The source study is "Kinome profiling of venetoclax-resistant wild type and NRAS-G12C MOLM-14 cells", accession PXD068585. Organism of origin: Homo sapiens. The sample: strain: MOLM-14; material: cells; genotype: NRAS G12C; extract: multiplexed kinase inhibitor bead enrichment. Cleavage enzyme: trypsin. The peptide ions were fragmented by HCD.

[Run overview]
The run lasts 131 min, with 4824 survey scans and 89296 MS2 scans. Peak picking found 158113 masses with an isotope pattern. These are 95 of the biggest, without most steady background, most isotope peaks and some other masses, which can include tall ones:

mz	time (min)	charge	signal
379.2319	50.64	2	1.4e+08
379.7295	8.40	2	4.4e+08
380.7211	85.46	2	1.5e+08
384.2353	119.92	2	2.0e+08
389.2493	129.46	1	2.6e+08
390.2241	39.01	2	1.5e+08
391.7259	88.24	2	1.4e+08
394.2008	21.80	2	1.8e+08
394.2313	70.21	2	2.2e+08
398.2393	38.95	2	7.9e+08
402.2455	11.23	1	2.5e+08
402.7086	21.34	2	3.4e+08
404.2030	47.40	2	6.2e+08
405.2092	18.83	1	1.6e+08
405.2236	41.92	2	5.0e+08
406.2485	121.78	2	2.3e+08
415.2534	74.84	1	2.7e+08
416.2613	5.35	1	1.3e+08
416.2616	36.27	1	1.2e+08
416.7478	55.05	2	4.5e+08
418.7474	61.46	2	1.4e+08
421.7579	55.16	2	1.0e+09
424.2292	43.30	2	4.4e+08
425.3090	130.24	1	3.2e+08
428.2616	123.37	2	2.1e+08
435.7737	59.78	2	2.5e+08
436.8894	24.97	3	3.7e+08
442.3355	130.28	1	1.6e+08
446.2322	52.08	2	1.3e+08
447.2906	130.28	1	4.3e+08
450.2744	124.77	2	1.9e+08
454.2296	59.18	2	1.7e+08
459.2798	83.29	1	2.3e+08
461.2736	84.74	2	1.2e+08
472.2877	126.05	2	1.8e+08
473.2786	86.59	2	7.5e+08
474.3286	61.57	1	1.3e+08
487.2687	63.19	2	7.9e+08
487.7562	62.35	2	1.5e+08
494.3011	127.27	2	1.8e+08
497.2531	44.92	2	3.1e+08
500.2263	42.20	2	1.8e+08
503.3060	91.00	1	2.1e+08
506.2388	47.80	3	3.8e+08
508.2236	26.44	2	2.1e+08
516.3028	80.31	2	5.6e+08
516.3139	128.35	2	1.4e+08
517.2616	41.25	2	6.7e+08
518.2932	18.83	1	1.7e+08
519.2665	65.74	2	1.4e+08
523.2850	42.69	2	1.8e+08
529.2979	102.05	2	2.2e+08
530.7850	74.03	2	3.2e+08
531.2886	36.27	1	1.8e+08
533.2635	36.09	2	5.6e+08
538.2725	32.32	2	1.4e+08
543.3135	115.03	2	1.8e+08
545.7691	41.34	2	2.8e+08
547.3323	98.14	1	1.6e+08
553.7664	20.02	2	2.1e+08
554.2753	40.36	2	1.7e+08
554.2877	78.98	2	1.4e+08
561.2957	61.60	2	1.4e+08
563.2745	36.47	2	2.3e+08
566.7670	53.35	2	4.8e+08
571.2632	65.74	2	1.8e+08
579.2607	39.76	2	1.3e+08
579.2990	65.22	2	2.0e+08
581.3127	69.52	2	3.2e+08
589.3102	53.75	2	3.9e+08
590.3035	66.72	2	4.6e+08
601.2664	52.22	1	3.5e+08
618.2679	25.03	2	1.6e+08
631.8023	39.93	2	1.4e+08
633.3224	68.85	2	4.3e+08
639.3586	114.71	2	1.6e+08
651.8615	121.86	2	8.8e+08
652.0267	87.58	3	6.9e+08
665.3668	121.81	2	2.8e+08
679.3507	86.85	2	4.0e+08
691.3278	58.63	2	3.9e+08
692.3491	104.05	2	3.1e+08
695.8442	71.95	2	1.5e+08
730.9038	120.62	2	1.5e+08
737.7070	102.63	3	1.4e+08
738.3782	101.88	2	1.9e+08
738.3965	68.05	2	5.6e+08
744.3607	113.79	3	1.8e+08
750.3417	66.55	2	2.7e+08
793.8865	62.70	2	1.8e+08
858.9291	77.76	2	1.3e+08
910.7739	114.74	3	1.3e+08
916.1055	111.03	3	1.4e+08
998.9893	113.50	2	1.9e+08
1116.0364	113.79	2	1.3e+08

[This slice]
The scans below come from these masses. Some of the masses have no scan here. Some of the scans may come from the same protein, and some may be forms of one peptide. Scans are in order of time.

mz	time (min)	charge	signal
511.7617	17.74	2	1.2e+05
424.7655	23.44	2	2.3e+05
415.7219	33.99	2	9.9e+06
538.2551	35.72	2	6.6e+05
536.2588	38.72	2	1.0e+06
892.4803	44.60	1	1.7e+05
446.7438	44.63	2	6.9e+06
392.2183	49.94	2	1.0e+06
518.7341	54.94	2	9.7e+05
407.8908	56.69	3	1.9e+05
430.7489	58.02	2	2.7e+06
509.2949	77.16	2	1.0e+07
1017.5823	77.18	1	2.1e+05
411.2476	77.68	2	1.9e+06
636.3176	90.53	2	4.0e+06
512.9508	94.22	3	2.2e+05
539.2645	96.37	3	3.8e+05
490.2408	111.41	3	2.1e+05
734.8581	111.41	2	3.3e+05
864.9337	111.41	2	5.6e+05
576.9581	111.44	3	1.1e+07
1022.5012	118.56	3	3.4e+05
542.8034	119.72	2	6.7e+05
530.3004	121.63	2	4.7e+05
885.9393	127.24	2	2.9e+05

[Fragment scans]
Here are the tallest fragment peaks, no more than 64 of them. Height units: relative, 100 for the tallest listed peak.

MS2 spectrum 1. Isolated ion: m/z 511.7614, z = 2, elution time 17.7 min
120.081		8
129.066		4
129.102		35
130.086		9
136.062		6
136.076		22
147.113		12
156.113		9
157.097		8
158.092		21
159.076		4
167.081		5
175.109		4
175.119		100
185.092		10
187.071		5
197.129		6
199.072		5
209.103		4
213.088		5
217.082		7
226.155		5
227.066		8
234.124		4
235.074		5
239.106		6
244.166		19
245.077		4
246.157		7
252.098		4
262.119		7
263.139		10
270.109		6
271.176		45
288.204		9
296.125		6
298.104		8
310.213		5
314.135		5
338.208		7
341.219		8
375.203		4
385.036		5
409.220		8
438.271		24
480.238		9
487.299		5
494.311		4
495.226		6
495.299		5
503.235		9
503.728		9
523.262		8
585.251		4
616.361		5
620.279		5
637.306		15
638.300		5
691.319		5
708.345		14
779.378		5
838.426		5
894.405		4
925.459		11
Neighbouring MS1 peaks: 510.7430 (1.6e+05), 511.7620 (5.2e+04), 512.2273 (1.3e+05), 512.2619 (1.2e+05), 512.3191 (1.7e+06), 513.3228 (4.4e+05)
Top candidate: PSEAEAPPPK
Confidence: 99%
Next best: -
Assignments: y1-H2O at 129.102, y1-NH3 at 130.086, y1 at 147.113, a2 at 157.097, b2-H2O at 167.081, b2 at 185.092, y2-H2O at 226.155, y2 at 244.166, b3-H2O at 296.125, b3 at 314.135, y3 at 341.219, y4 at 438.271, b6 at 585.251, y8 at 838.426, y9 at 925.459

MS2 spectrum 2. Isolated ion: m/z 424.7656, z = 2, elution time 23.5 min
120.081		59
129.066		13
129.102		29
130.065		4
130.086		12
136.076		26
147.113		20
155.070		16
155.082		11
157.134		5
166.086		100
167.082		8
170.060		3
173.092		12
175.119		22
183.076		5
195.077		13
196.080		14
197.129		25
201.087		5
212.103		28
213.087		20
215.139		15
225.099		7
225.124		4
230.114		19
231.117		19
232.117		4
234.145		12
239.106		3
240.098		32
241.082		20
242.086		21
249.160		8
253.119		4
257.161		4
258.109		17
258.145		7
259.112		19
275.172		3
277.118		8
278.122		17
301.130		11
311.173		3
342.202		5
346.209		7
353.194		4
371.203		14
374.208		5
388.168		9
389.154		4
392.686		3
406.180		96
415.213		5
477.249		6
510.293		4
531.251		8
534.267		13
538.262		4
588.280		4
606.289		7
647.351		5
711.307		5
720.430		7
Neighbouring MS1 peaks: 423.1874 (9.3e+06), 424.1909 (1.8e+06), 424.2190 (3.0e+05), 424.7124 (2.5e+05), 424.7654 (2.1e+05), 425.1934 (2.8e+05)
Top candidate: KPIYLSK
Confidence: 90%
Next best: -
Assignments: y1-H2O at 129.102, y1-NH3 at 130.086, immonium Y at 136.076, y1 at 147.113, y2 at 234.145, y4 at 510.293, y6 at 720.430

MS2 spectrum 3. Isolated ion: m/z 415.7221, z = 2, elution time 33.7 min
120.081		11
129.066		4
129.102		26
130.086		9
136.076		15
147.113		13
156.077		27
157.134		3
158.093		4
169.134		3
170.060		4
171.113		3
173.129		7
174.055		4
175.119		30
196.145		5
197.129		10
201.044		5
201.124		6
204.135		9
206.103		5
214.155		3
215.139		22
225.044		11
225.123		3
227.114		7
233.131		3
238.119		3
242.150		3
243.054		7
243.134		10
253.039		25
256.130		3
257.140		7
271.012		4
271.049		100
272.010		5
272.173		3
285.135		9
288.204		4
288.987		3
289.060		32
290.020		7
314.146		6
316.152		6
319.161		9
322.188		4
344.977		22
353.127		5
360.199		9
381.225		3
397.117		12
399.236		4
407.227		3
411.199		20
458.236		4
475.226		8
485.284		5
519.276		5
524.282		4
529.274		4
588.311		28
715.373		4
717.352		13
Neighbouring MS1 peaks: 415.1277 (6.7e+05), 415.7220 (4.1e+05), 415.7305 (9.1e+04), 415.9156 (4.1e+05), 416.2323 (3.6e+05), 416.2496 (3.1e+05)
Top candidate: LEIDNAR
Confidence: 98%
Next best: -
Assignments: y1-NH3 at 158.093, y1 at 175.119, a2 at 215.139, b2-H2O at 225.123, y4²⁺ at 238.119, b2 at 243.134, y3 at 360.199, y4 at 475.226, y5 at 588.311, y6 at 717.352

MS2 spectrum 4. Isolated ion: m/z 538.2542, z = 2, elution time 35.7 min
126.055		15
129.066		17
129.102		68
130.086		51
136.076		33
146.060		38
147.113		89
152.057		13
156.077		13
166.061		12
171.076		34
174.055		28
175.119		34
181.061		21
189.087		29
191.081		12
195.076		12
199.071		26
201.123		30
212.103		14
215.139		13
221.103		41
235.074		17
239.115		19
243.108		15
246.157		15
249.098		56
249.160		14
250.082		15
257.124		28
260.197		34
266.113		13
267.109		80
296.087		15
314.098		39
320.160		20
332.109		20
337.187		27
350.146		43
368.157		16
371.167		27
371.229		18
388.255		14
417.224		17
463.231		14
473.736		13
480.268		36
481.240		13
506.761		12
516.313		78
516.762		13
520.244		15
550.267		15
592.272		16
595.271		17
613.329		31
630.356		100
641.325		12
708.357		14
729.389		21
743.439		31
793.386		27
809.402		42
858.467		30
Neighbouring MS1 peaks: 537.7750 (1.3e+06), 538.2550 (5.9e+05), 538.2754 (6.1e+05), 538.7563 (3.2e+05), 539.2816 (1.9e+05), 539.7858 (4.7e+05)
Top candidate: EHTIEEW[Trp->Kynurenin]K
Confidence: 90%
Next best: -
Assignments: y1-H2O at 129.102, y1-NH3 at 130.086, y1 at 147.113, a2 at 239.115, b2-H2O at 249.098, b2 at 267.109, y2-NH3 at 320.160, y2 at 337.187, b3-H2O at 350.146, b3 at 368.157, b4-H2O at 463.231, y7²⁺ at 473.736, b4 at 481.240, b5-H2O at 592.272, y4 at 595.271, y5 at 708.357, y6 at 809.402

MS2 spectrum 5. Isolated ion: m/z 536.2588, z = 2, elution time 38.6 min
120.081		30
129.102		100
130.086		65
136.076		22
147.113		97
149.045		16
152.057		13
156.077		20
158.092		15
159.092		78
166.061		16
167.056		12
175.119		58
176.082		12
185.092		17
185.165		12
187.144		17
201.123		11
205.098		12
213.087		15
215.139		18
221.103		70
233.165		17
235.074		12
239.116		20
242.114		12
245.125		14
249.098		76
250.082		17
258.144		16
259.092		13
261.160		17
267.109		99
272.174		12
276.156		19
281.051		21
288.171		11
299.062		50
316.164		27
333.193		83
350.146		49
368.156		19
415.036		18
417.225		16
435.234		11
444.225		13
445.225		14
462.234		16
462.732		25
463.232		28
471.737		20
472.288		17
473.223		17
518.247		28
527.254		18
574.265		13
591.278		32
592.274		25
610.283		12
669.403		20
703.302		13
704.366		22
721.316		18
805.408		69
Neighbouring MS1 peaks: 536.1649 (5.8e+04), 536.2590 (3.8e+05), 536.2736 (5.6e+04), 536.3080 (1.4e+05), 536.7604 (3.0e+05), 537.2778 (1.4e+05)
Compared with scan 4, the neutral mass is about 3.99 Da lighter. The peaks in common include that scan's b2, b3 and y1. Shifted by that mass, divided by the ion's charge: scan 4's y2 to 333.193, y4 to 591.278, y5 to 704.366, y6 to 805.408, y7²⁺ to 471.737.
Top candidate: EHTIEEWK
Confidence: 99%
Next best: -
Assignments: y1-H2O at 129.102, y1-NH3 at 130.086, y1 at 147.113, immonium W at 159.092, TI-CO internal at 187.144, TI internal at 215.139, a2 at 239.116, b2-H2O at 249.098, EE internal at 259.092, b2 at 267.109, y2-NH3 at 316.164, y2 at 333.193, b3-H2O at 350.146, b3 at 368.156, y3-H2O at 444.225, y3 at 462.234, y7-H2O²⁺ at 462.732, b4-H2O at 463.232, y7²⁺ at 471.737, TIEE internal at 473.223, prec-H2O²⁺ at 527.254, y4 at 591.278, b5-H2O at 592.274, b5 at 610.283, y5 at 704.366, b6-H2O at 721.316, y6 at 805.408

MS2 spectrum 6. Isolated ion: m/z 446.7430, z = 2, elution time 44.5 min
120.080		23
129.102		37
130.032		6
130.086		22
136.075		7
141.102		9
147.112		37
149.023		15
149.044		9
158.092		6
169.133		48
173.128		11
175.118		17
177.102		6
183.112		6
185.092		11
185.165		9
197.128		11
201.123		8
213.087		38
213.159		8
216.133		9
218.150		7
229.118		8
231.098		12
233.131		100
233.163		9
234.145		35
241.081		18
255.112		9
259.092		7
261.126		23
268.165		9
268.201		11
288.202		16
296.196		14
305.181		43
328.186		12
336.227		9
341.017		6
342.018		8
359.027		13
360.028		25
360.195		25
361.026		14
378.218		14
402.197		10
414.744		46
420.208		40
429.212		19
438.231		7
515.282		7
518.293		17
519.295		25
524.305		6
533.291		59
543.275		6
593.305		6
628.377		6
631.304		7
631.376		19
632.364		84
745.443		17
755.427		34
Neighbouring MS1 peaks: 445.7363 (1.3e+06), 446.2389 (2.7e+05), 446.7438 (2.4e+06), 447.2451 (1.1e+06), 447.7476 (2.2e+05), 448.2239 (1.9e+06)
Top candidate: M[Oxidation]LVIDASK
Confidence: 99%
Next best: -
Assignments: y1-H2O at 129.102, y1-NH3 at 130.086, y1 at 147.112, LV-CO internal at 185.165, b2-CH4SO at 197.128, ID-CO internal at 201.123, LV internal at 213.159, y2-H2O at 216.133, ID internal at 229.118, a2 at 233.131, y2 at 234.145, b2 at 261.126, b3-CH4SO at 296.196, y3 at 305.181, VID internal at 328.186, b3 at 360.195, y4-H2O at 402.197, prec-CH4SO²⁺ at 414.744, y4 at 420.208, prec-NH3²⁺ at 438.231, y5-H2O at 515.282, b5-CH4SO at 524.305, y5 at 533.291, y6 at 632.364, y7 at 745.443

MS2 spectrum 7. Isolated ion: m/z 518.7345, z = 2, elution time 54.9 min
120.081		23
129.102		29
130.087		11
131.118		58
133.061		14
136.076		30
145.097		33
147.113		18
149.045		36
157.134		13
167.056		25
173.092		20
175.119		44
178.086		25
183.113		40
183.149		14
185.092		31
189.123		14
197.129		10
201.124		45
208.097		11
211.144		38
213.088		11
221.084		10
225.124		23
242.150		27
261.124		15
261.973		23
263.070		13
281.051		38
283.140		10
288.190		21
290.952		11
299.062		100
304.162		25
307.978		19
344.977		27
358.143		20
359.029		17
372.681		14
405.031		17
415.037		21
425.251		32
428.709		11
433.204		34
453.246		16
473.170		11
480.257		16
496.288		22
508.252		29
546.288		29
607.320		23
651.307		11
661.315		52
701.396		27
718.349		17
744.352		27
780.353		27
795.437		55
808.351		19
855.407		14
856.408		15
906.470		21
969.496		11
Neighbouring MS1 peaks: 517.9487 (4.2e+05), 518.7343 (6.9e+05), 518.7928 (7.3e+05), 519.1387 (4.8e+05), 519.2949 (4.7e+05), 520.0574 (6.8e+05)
Top candidate: EVM[Oxidation]DLEER
Confidence: 99%
Next best: -
Assignments: y1 at 175.119, a2 at 201.124, y2 at 304.162, b3-H2O at 358.143, y3 at 433.204, b4-H2O at 473.170, y4 at 546.288, y5 at 661.315, y6-CH4SO at 744.352, y6 at 808.351

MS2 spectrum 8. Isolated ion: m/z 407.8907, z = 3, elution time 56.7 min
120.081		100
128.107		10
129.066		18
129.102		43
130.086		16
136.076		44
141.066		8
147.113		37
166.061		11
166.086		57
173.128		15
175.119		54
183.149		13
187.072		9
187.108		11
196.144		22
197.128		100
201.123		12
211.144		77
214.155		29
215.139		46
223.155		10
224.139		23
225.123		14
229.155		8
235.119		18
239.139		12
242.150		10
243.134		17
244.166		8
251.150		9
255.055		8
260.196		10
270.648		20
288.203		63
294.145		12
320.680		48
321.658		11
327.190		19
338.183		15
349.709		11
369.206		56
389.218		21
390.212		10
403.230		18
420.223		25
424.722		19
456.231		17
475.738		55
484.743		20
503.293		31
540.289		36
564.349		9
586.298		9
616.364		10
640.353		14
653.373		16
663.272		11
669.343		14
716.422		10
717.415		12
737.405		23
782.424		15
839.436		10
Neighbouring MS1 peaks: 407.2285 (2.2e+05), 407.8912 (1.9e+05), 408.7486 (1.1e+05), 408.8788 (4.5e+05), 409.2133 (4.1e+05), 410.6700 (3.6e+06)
Top candidate: EILEPHLNTR
Confidence: 99%
Next best: -
Assignments: y1 at 175.119, a2 at 215.139, b2-H2O at 225.123, b2 at 243.134, y5²⁺ at 320.680, y6²⁺ at 369.206, y3 at 390.212, y7-H2O²⁺ at 424.722, y4 at 503.293, y5 at 640.353, y6 at 737.405

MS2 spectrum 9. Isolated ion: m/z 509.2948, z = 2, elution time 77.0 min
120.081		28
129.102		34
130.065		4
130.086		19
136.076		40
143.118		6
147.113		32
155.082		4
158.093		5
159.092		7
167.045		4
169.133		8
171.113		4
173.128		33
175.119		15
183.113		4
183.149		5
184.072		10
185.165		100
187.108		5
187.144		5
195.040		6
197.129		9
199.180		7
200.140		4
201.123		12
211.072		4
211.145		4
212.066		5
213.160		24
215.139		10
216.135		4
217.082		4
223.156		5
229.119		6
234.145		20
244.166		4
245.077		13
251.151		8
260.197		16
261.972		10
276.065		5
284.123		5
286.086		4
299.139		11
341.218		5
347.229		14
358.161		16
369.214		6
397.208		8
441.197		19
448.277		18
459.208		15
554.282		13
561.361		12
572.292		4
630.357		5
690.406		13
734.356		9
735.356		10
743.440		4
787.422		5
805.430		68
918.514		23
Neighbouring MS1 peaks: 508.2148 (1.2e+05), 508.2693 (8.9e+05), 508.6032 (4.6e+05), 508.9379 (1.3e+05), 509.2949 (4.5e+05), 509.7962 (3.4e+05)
Top candidate: VLDELTLSK
Confidence: 99%
Next best: -
Assignments: y1-H2O at 129.102, y1-NH3 at 130.086, y1 at 147.113, LS-CO internal at 173.128, LS-H2O internal at 183.113, a2 at 185.165, LT-CO internal at 187.144, LT-H2O internal at 197.129, LS internal at 201.123, b2 at 213.160, LT internal at 215.139, y2-H2O at 216.135, DE-CO internal at 217.082, LD internal at 229.119, y2 at 234.145, DE internal at 245.077, y3 at 347.229, LDE internal at 358.161, y4 at 448.277, DELT internal at 459.208, y5 at 561.361, y6 at 690.406, y7-H2O at 787.422, y7 at 805.430, y8 at 918.514

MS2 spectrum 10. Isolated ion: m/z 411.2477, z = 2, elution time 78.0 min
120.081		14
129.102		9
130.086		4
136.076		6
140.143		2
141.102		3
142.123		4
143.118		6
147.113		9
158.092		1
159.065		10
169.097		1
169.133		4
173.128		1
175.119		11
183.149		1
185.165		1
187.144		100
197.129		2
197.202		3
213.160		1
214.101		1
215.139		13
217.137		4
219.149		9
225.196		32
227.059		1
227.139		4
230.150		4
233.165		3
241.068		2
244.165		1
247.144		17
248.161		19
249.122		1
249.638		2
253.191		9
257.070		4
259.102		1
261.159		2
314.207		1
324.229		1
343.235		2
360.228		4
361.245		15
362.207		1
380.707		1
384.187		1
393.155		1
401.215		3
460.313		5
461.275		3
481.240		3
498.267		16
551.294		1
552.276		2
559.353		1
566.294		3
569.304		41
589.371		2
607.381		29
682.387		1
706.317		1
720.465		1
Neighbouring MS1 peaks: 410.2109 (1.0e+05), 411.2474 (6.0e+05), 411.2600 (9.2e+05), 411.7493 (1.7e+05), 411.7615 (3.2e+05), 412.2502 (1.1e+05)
Top candidate: not identified

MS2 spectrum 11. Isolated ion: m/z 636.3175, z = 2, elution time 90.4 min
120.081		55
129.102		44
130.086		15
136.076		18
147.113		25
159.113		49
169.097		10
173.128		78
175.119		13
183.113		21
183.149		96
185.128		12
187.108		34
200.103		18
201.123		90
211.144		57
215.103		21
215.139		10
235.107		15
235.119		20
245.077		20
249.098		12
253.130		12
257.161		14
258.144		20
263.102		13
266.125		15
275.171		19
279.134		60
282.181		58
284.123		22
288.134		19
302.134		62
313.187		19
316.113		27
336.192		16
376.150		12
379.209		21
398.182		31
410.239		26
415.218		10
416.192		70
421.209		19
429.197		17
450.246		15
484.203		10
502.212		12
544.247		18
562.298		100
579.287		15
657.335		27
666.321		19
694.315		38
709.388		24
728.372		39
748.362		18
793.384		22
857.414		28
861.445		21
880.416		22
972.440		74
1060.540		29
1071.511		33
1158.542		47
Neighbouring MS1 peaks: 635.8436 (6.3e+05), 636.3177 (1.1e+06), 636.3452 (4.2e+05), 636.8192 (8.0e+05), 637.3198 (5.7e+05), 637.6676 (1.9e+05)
Top candidate: ISVDEALQHPY
Confidence: 99%
Next best: -
Assignments: immonium Y at 136.076, a2 at 173.128, b2-H2O at 183.113, b2 at 201.123, y2 at 279.134, b3-H2O at 282.181, SVD-H2O internal at 284.123, SVD internal at 302.134, ALQ internal at 313.187, DEA internal at 316.113, LQH internal at 379.209, y3-H2O at 398.182, b4 at 415.218, y3 at 416.192, DEAL internal at 429.197, ALQH internal at 450.246, y4 at 544.247, y5 at 657.335, y7 at 857.414, y8 at 972.440, y9 at 1071.511, y10 at 1158.542

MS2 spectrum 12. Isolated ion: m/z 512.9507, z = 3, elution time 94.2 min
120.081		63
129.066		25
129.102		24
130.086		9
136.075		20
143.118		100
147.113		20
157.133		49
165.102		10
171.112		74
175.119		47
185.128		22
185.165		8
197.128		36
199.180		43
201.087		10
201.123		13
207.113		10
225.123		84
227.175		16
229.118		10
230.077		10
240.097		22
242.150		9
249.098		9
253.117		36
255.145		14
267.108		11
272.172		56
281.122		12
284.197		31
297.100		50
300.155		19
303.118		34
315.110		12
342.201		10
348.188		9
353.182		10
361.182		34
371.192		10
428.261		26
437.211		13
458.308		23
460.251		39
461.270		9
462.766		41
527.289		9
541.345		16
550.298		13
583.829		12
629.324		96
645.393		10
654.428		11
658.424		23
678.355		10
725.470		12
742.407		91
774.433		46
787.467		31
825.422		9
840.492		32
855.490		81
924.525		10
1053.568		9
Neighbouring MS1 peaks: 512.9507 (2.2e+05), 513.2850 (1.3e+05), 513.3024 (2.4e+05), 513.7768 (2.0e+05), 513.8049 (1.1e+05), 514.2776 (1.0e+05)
Top candidate: EQILEHESLGLLR
Confidence: 90%
Next best: -
Assignments: y1 at 175.119, b2-H2O at 240.097, b3-H2O at 353.182, b3 at 371.192, y4 at 458.308, y8²⁺ at 462.766, y9²⁺ at 527.289, y10²⁺ at 583.829, y6 at 658.424, y7 at 787.467, y8 at 924.525, y9 at 1053.568

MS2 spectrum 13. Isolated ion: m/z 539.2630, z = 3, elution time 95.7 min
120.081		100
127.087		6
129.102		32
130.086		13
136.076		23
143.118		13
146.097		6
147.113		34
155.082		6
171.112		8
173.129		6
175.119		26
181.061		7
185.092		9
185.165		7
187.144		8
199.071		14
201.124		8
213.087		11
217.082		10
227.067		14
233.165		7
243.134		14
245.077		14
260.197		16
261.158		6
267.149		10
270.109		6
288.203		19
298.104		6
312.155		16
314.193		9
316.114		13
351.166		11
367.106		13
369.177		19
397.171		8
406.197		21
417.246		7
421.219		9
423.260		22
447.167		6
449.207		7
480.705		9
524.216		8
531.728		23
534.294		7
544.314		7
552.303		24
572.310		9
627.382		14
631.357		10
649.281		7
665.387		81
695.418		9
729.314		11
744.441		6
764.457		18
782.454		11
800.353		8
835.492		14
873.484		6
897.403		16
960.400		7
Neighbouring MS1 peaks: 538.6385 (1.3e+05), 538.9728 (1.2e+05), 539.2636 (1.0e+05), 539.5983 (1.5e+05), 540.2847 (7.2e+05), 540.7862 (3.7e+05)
Top candidate: FPDVLFPADSEHNK
Confidence: 90%
Next best: -
Assignments: immonium F at 120.081, y1-H2O at 129.102, y1-NH3 at 130.086, y1 at 147.113, y2 at 261.158, PDV internal at 312.155, y8²⁺ at 449.207, a5 at 544.314, b5 at 572.310, y6 at 729.314, y7 at 800.353, y8 at 897.403

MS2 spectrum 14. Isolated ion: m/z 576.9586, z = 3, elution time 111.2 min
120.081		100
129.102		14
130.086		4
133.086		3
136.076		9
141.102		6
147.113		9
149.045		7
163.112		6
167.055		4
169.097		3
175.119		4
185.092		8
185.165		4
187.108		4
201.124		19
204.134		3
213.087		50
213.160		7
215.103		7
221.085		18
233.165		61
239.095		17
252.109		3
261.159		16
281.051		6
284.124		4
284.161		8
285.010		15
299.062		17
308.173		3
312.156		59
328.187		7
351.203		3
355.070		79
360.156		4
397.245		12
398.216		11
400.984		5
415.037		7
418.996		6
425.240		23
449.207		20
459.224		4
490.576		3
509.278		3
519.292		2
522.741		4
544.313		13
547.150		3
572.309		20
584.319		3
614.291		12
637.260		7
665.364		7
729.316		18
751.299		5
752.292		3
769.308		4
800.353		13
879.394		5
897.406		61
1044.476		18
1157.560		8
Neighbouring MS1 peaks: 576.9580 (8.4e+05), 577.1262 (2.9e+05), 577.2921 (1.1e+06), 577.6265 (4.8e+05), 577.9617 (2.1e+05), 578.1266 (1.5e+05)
Relative to scan 13, the neutral mass is about 113.09 Da heavier. Recurring here: scan 13's y1, y6, y7, y8 and y8²⁺.
Top candidate: LFPDVLFPADSEHNK
Confidence: 99%
Next best: -
Assignments: immonium F at 120.081, y1-H2O at 129.102, y1-NH3 at 130.086, PA-CO internal at 141.102, y1 at 147.113, PA internal at 169.097, PD-CO internal at 185.092, VL-CO internal at 185.165, DV-CO internal at 187.108, PD internal at 213.087, VL internal at 213.160, DV internal at 215.103, a2 at 233.165, HN internal at 252.109, b2 at 261.159, PAD internal at 284.124, PDV internal at 312.156, DVL internal at 328.187, FPD internal at 360.156, y3 at 398.216, PDVL internal at 425.240, y8²⁺ at 449.207, FPDV internal at 459.224, y9²⁺ at 522.741, a5 at 544.313, b5 at 572.309, y5 at 614.291, PADSEH internal at 637.260, y6 at 729.316, y7 at 800.353, y8-H2O at 879.394, y8 at 897.406, y9 at 1044.476, y10 at 1157.560

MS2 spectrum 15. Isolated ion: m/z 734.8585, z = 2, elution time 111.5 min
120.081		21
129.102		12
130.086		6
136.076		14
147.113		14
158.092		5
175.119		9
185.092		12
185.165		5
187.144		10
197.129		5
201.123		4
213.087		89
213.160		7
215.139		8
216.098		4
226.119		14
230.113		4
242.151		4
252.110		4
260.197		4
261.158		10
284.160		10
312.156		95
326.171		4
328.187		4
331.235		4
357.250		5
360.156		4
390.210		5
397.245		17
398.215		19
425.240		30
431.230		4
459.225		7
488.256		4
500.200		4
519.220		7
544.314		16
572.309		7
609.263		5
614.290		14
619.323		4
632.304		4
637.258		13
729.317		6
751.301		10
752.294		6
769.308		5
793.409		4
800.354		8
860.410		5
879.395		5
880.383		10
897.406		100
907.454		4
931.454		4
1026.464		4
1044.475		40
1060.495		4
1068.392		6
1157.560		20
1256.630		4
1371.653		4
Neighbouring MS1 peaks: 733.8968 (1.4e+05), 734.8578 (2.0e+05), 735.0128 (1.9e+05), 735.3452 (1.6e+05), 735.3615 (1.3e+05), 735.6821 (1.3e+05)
Against scan 13, the neutral mass is about 147.06 Da lighter. The peaks in common include scan 13's y1, y2, y6, y7 and y8. Shifted by that mass: scan 13's b5 to 425.240 (b4 here).
Top candidate: PDVLFPADSEHNK
Confidence: 99%
Next best: -
Assignments: immonium F at 120.081, y1-H2O at 129.102, y1-NH3 at 130.086, y1 at 147.113, a2 at 185.092, VL-CO internal at 185.165, b2 at 213.087, VL internal at 213.160, HN internal at 252.110, y2 at 261.158, a3 at 284.160, b3 at 312.156, DVL internal at 328.187, a4 at 397.245, y3 at 398.215, b4 at 425.240, PADSE internal at 500.200, a5 at 544.314, b5 at 572.309, y5 at 614.290, PADSEH internal at 637.258, y6 at 729.317, y7 at 800.354, y8-H2O at 879.395, y8-NH3 at 880.383, y8 at 897.406, y9-H2O at 1026.464, y9 at 1044.475, y10 at 1157.560, y11 at 1256.630, y12 at 1371.653

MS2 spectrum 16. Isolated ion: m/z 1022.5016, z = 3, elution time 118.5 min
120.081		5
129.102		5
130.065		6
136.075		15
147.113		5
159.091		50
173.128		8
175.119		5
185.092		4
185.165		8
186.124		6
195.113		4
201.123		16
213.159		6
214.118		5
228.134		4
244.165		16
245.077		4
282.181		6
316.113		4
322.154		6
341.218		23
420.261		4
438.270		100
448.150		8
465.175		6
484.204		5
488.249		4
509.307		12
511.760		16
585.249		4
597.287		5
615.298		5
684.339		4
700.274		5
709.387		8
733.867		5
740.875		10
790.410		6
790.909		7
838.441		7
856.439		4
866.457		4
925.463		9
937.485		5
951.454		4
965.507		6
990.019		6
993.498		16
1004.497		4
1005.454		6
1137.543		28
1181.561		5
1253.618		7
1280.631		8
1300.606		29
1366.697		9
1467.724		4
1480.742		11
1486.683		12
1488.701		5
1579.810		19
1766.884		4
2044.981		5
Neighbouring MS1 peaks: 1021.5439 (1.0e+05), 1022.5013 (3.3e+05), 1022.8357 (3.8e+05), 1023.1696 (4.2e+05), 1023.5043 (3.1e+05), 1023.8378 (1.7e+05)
Compared with scan 1, the neutral mass is about 2042.97 Da heavier. Shared peaks include that scan's y1, y2, y3, y4 and y9.
Top candidate: ISVDEALQHPYINVWYDPSEAEAPPPK
Confidence: 99%
Next best: -
Assignments: y1-H2O at 129.102, immonium Y at 136.075, y1 at 147.113, immonium W at 159.091, a2 at 173.128, PS internal at 185.092, NV-CO internal at 186.124, PP internal at 195.113, b2 at 201.123, NV internal at 214.118, IN internal at 228.134, y2 at 244.165, DE internal at 245.077, b3-H2O at 282.181, DEA internal at 316.113, y3 at 341.218, y4-H2O at 420.261, y4 at 438.270, WYD internal at 465.175, b9-H2O²⁺ at 488.249, y5 at 509.307, y10²⁺ at 511.760, PSEAEA internal at 585.249, b6-H2O at 597.287, b6 at 615.298, y7 at 709.387, b13²⁺ at 740.875, b14²⁺ at 790.410, b14²⁺ 13C at 790.909, b8 at 856.439, y9 at 925.463, a9 at 965.507, b9 at 993.498, y10-H2O at 1004.497, y11 at 1137.543, b11 at 1253.618, y12 at 1300.606, b12 at 1366.697, b13 at 1480.742, y13 at 1486.683, b14 at 1579.810

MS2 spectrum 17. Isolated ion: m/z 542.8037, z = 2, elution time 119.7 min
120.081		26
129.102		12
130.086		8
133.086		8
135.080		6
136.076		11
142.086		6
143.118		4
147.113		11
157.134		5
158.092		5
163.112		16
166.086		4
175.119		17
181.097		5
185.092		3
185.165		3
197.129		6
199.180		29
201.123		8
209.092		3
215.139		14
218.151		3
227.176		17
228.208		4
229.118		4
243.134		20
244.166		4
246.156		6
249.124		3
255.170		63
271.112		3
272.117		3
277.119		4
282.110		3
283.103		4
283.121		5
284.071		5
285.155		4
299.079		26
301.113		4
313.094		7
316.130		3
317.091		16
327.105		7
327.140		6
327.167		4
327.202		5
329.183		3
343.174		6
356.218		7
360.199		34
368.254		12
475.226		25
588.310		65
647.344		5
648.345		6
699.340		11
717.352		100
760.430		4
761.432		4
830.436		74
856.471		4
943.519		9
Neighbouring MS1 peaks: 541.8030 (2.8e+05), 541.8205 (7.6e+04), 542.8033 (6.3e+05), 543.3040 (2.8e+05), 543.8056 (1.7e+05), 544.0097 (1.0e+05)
Against scan 3, the neutral mass is about 254.16 Da heavier. Shared peaks include that scan's y1, y3, y4, y5 and y6.
Top candidate: [Acetyl]-VILEIDNAR
Confidence: 85%
Next best: -
Assignments: b1 at 142.086, y1-NH3 at 158.092, y1 at 175.119, ID-CO internal at 201.123, LE-CO internal at 215.139, a2 at 227.176, ID internal at 229.118, LE internal at 243.134, y2 at 246.156, b2 at 255.170, DNA internal at 301.113, y3-NH3 at 343.174, ILE internal at 356.218, y3 at 360.199, b3 at 368.254, y4 at 475.226, y5 at 588.310, y6-H2O at 699.340, y6 at 717.352, y7 at 830.436, y8 at 943.519

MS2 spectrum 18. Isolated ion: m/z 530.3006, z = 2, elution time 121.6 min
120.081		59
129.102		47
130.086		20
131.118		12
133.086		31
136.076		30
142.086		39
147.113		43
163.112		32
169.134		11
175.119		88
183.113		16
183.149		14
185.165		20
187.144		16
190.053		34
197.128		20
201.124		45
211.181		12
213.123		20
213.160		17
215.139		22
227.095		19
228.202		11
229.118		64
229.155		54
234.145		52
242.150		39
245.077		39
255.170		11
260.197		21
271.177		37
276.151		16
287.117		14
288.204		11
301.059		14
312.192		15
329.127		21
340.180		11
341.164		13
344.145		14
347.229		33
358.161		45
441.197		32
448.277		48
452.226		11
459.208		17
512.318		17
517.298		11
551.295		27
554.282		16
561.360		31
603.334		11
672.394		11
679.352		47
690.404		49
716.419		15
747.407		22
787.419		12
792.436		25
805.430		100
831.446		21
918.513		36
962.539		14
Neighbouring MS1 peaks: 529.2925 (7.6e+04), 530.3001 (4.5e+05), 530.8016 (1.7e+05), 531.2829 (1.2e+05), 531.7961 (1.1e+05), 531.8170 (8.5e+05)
Relative to scan 9, this peptide measures about 42.01 Da heavier. Shared peaks include scan 9's y1, y2, y3, y4, y5, y6, y7 and y8. Shifted by that mass: scan 9's b2 to 255.170.
Top candidate: [Acetyl]-VLDELTLSK
Confidence: 90%
Next best: -
Assignments: y1-H2O at 129.102, y1-NH3 at 130.086, b1 at 142.086, y1 at 147.113, y2 at 234.145, b2 at 255.170, y3 at 347.229, LDE internal at 358.161, y4 at 448.277, DELT internal at 459.208, y5 at 561.360, y6-H2O at 672.394, y6 at 690.404, y7-H2O at 787.419, y7 at 805.430, y8 at 918.513

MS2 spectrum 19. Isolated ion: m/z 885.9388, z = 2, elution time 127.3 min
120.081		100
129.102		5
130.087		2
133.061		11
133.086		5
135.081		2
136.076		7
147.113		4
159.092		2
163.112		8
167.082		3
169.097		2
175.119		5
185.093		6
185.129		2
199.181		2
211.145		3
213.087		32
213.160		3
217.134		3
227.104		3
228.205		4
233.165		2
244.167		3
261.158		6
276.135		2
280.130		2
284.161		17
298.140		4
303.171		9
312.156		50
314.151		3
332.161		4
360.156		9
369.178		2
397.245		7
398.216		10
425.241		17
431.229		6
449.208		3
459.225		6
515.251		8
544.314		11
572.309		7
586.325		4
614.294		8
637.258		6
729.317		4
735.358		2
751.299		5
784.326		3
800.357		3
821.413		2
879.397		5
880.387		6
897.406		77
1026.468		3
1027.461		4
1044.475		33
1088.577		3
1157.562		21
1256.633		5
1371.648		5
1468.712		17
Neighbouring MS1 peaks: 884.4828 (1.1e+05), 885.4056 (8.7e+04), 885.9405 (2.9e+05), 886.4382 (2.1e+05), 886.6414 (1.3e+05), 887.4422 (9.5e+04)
Compared with scan 14, this peptide measures about 42.01 Da heavier. The peaks in common include scan 14's y3, y5, y6, y7, y8, y8²⁺, y9 and y10. Shifted by that mass: scan 14's b2 to 303.171.
Top candidate: [Acetyl]-LFPDVLFPADSEHNK
Confidence: 85%
Next best: -
Assignments: immonium F at 120.081, y1-H2O at 129.102, y1-NH3 at 130.087, y1 at 147.113, PA internal at 169.097, PD-CO internal at 185.093, PD internal at 213.087, VL internal at 213.160, y2 at 261.158, b2 at 303.171, PDV internal at 312.156, FPD internal at 360.156, y3 at 398.216, PDVL internal at 425.241, y8²⁺ at 449.208, FPDV internal at 459.225, b4 at 515.251, PDVLF internal at 572.309, y5 at 614.294, PADSEH internal at 637.258, y6 at 729.317, y7 at 800.357, y8-H2O at 879.397, y8-NH3 at 880.387, y8 at 897.406, y9-H2O at 1026.468, y9 at 1044.475, y10 at 1157.562, y11 at 1256.633, y12 at 1371.648, y13 at 1468.712

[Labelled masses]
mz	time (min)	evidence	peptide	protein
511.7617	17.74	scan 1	PSEAEAPPPK	MAPK8
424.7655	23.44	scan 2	KPIYLSK	ATR
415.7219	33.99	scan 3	LEIDNAR	KRT13 (or a close relative), a contaminant
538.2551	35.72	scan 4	EHTIEEW[Trp->Kynurenin]K	MAPK8 (or a close relative)
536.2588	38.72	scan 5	EHTIEEWK	MAPK8 (or a close relative)
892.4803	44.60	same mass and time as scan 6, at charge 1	M[Oxidation]LVIDASK	MAPK8
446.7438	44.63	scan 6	M[Oxidation]LVIDASK	MAPK8
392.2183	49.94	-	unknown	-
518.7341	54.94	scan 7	EVM[Oxidation]DLEER	MAPK8
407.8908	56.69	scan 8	EILEPHLNTR	ATR
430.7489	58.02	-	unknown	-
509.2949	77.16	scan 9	VLDELTLSK	KRT13 (or a close relative), a contaminant
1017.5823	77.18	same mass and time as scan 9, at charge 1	VLDELTLSK	KRT13 (or a close relative), a contaminant
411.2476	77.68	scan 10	unknown	-
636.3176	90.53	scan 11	ISVDEALQHPY	MAPK8
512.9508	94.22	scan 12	EQILEHESLGLLR	ATR
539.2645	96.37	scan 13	FPDVLFPADSEHNK	MAPK8
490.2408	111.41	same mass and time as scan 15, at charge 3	PDVLFPADSEHNK	MAPK8
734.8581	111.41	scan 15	PDVLFPADSEHNK	MAPK8
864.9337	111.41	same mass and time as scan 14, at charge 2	LFPDVLFPADSEHNK	MAPK8
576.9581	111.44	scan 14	LFPDVLFPADSEHNK	MAPK8
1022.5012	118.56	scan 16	ISVDEALQHPYINVWYDPSEAEAPPPK	MAPK8
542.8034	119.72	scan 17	[Acetyl]-VILEIDNAR	KRT13 (or a close relative), a contaminant
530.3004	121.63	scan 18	[Acetyl]-VLDELTLSK	KRT13 (or a close relative), a contaminant
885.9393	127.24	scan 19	[Acetyl]-LFPDVLFPADSEHNK	MAPK8

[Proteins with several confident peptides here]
- Scans 1, 4, 5, 6, 7, 11, 13, 14, 15, 16 and 19: 9 peptides of Mitogen-activated protein kinase 8 (MAPK8, P45983). These scans cover residues 274-288, 301-308, 310-336, 346-353 and 359-366 of its 427 residues. 1 of the peptides could also come from a close relative.
- Scans 2, 8 and 12: 3 peptides of Serine/threonine-protein kinase ATR (ATR, Q13535). These scans cover residues 1452-1461, 1476-1482 and 1704-1716 of its 2644 residues.
- Scans 3, 9, 17 and 18: 3 peptides of Keratin, type I cytoskeletal 13 (KRT13, P13646), a common contaminant. These scans cover residues 176-184 and 214-222 of its 458 residues. 2 of the peptides could also come from a close relative.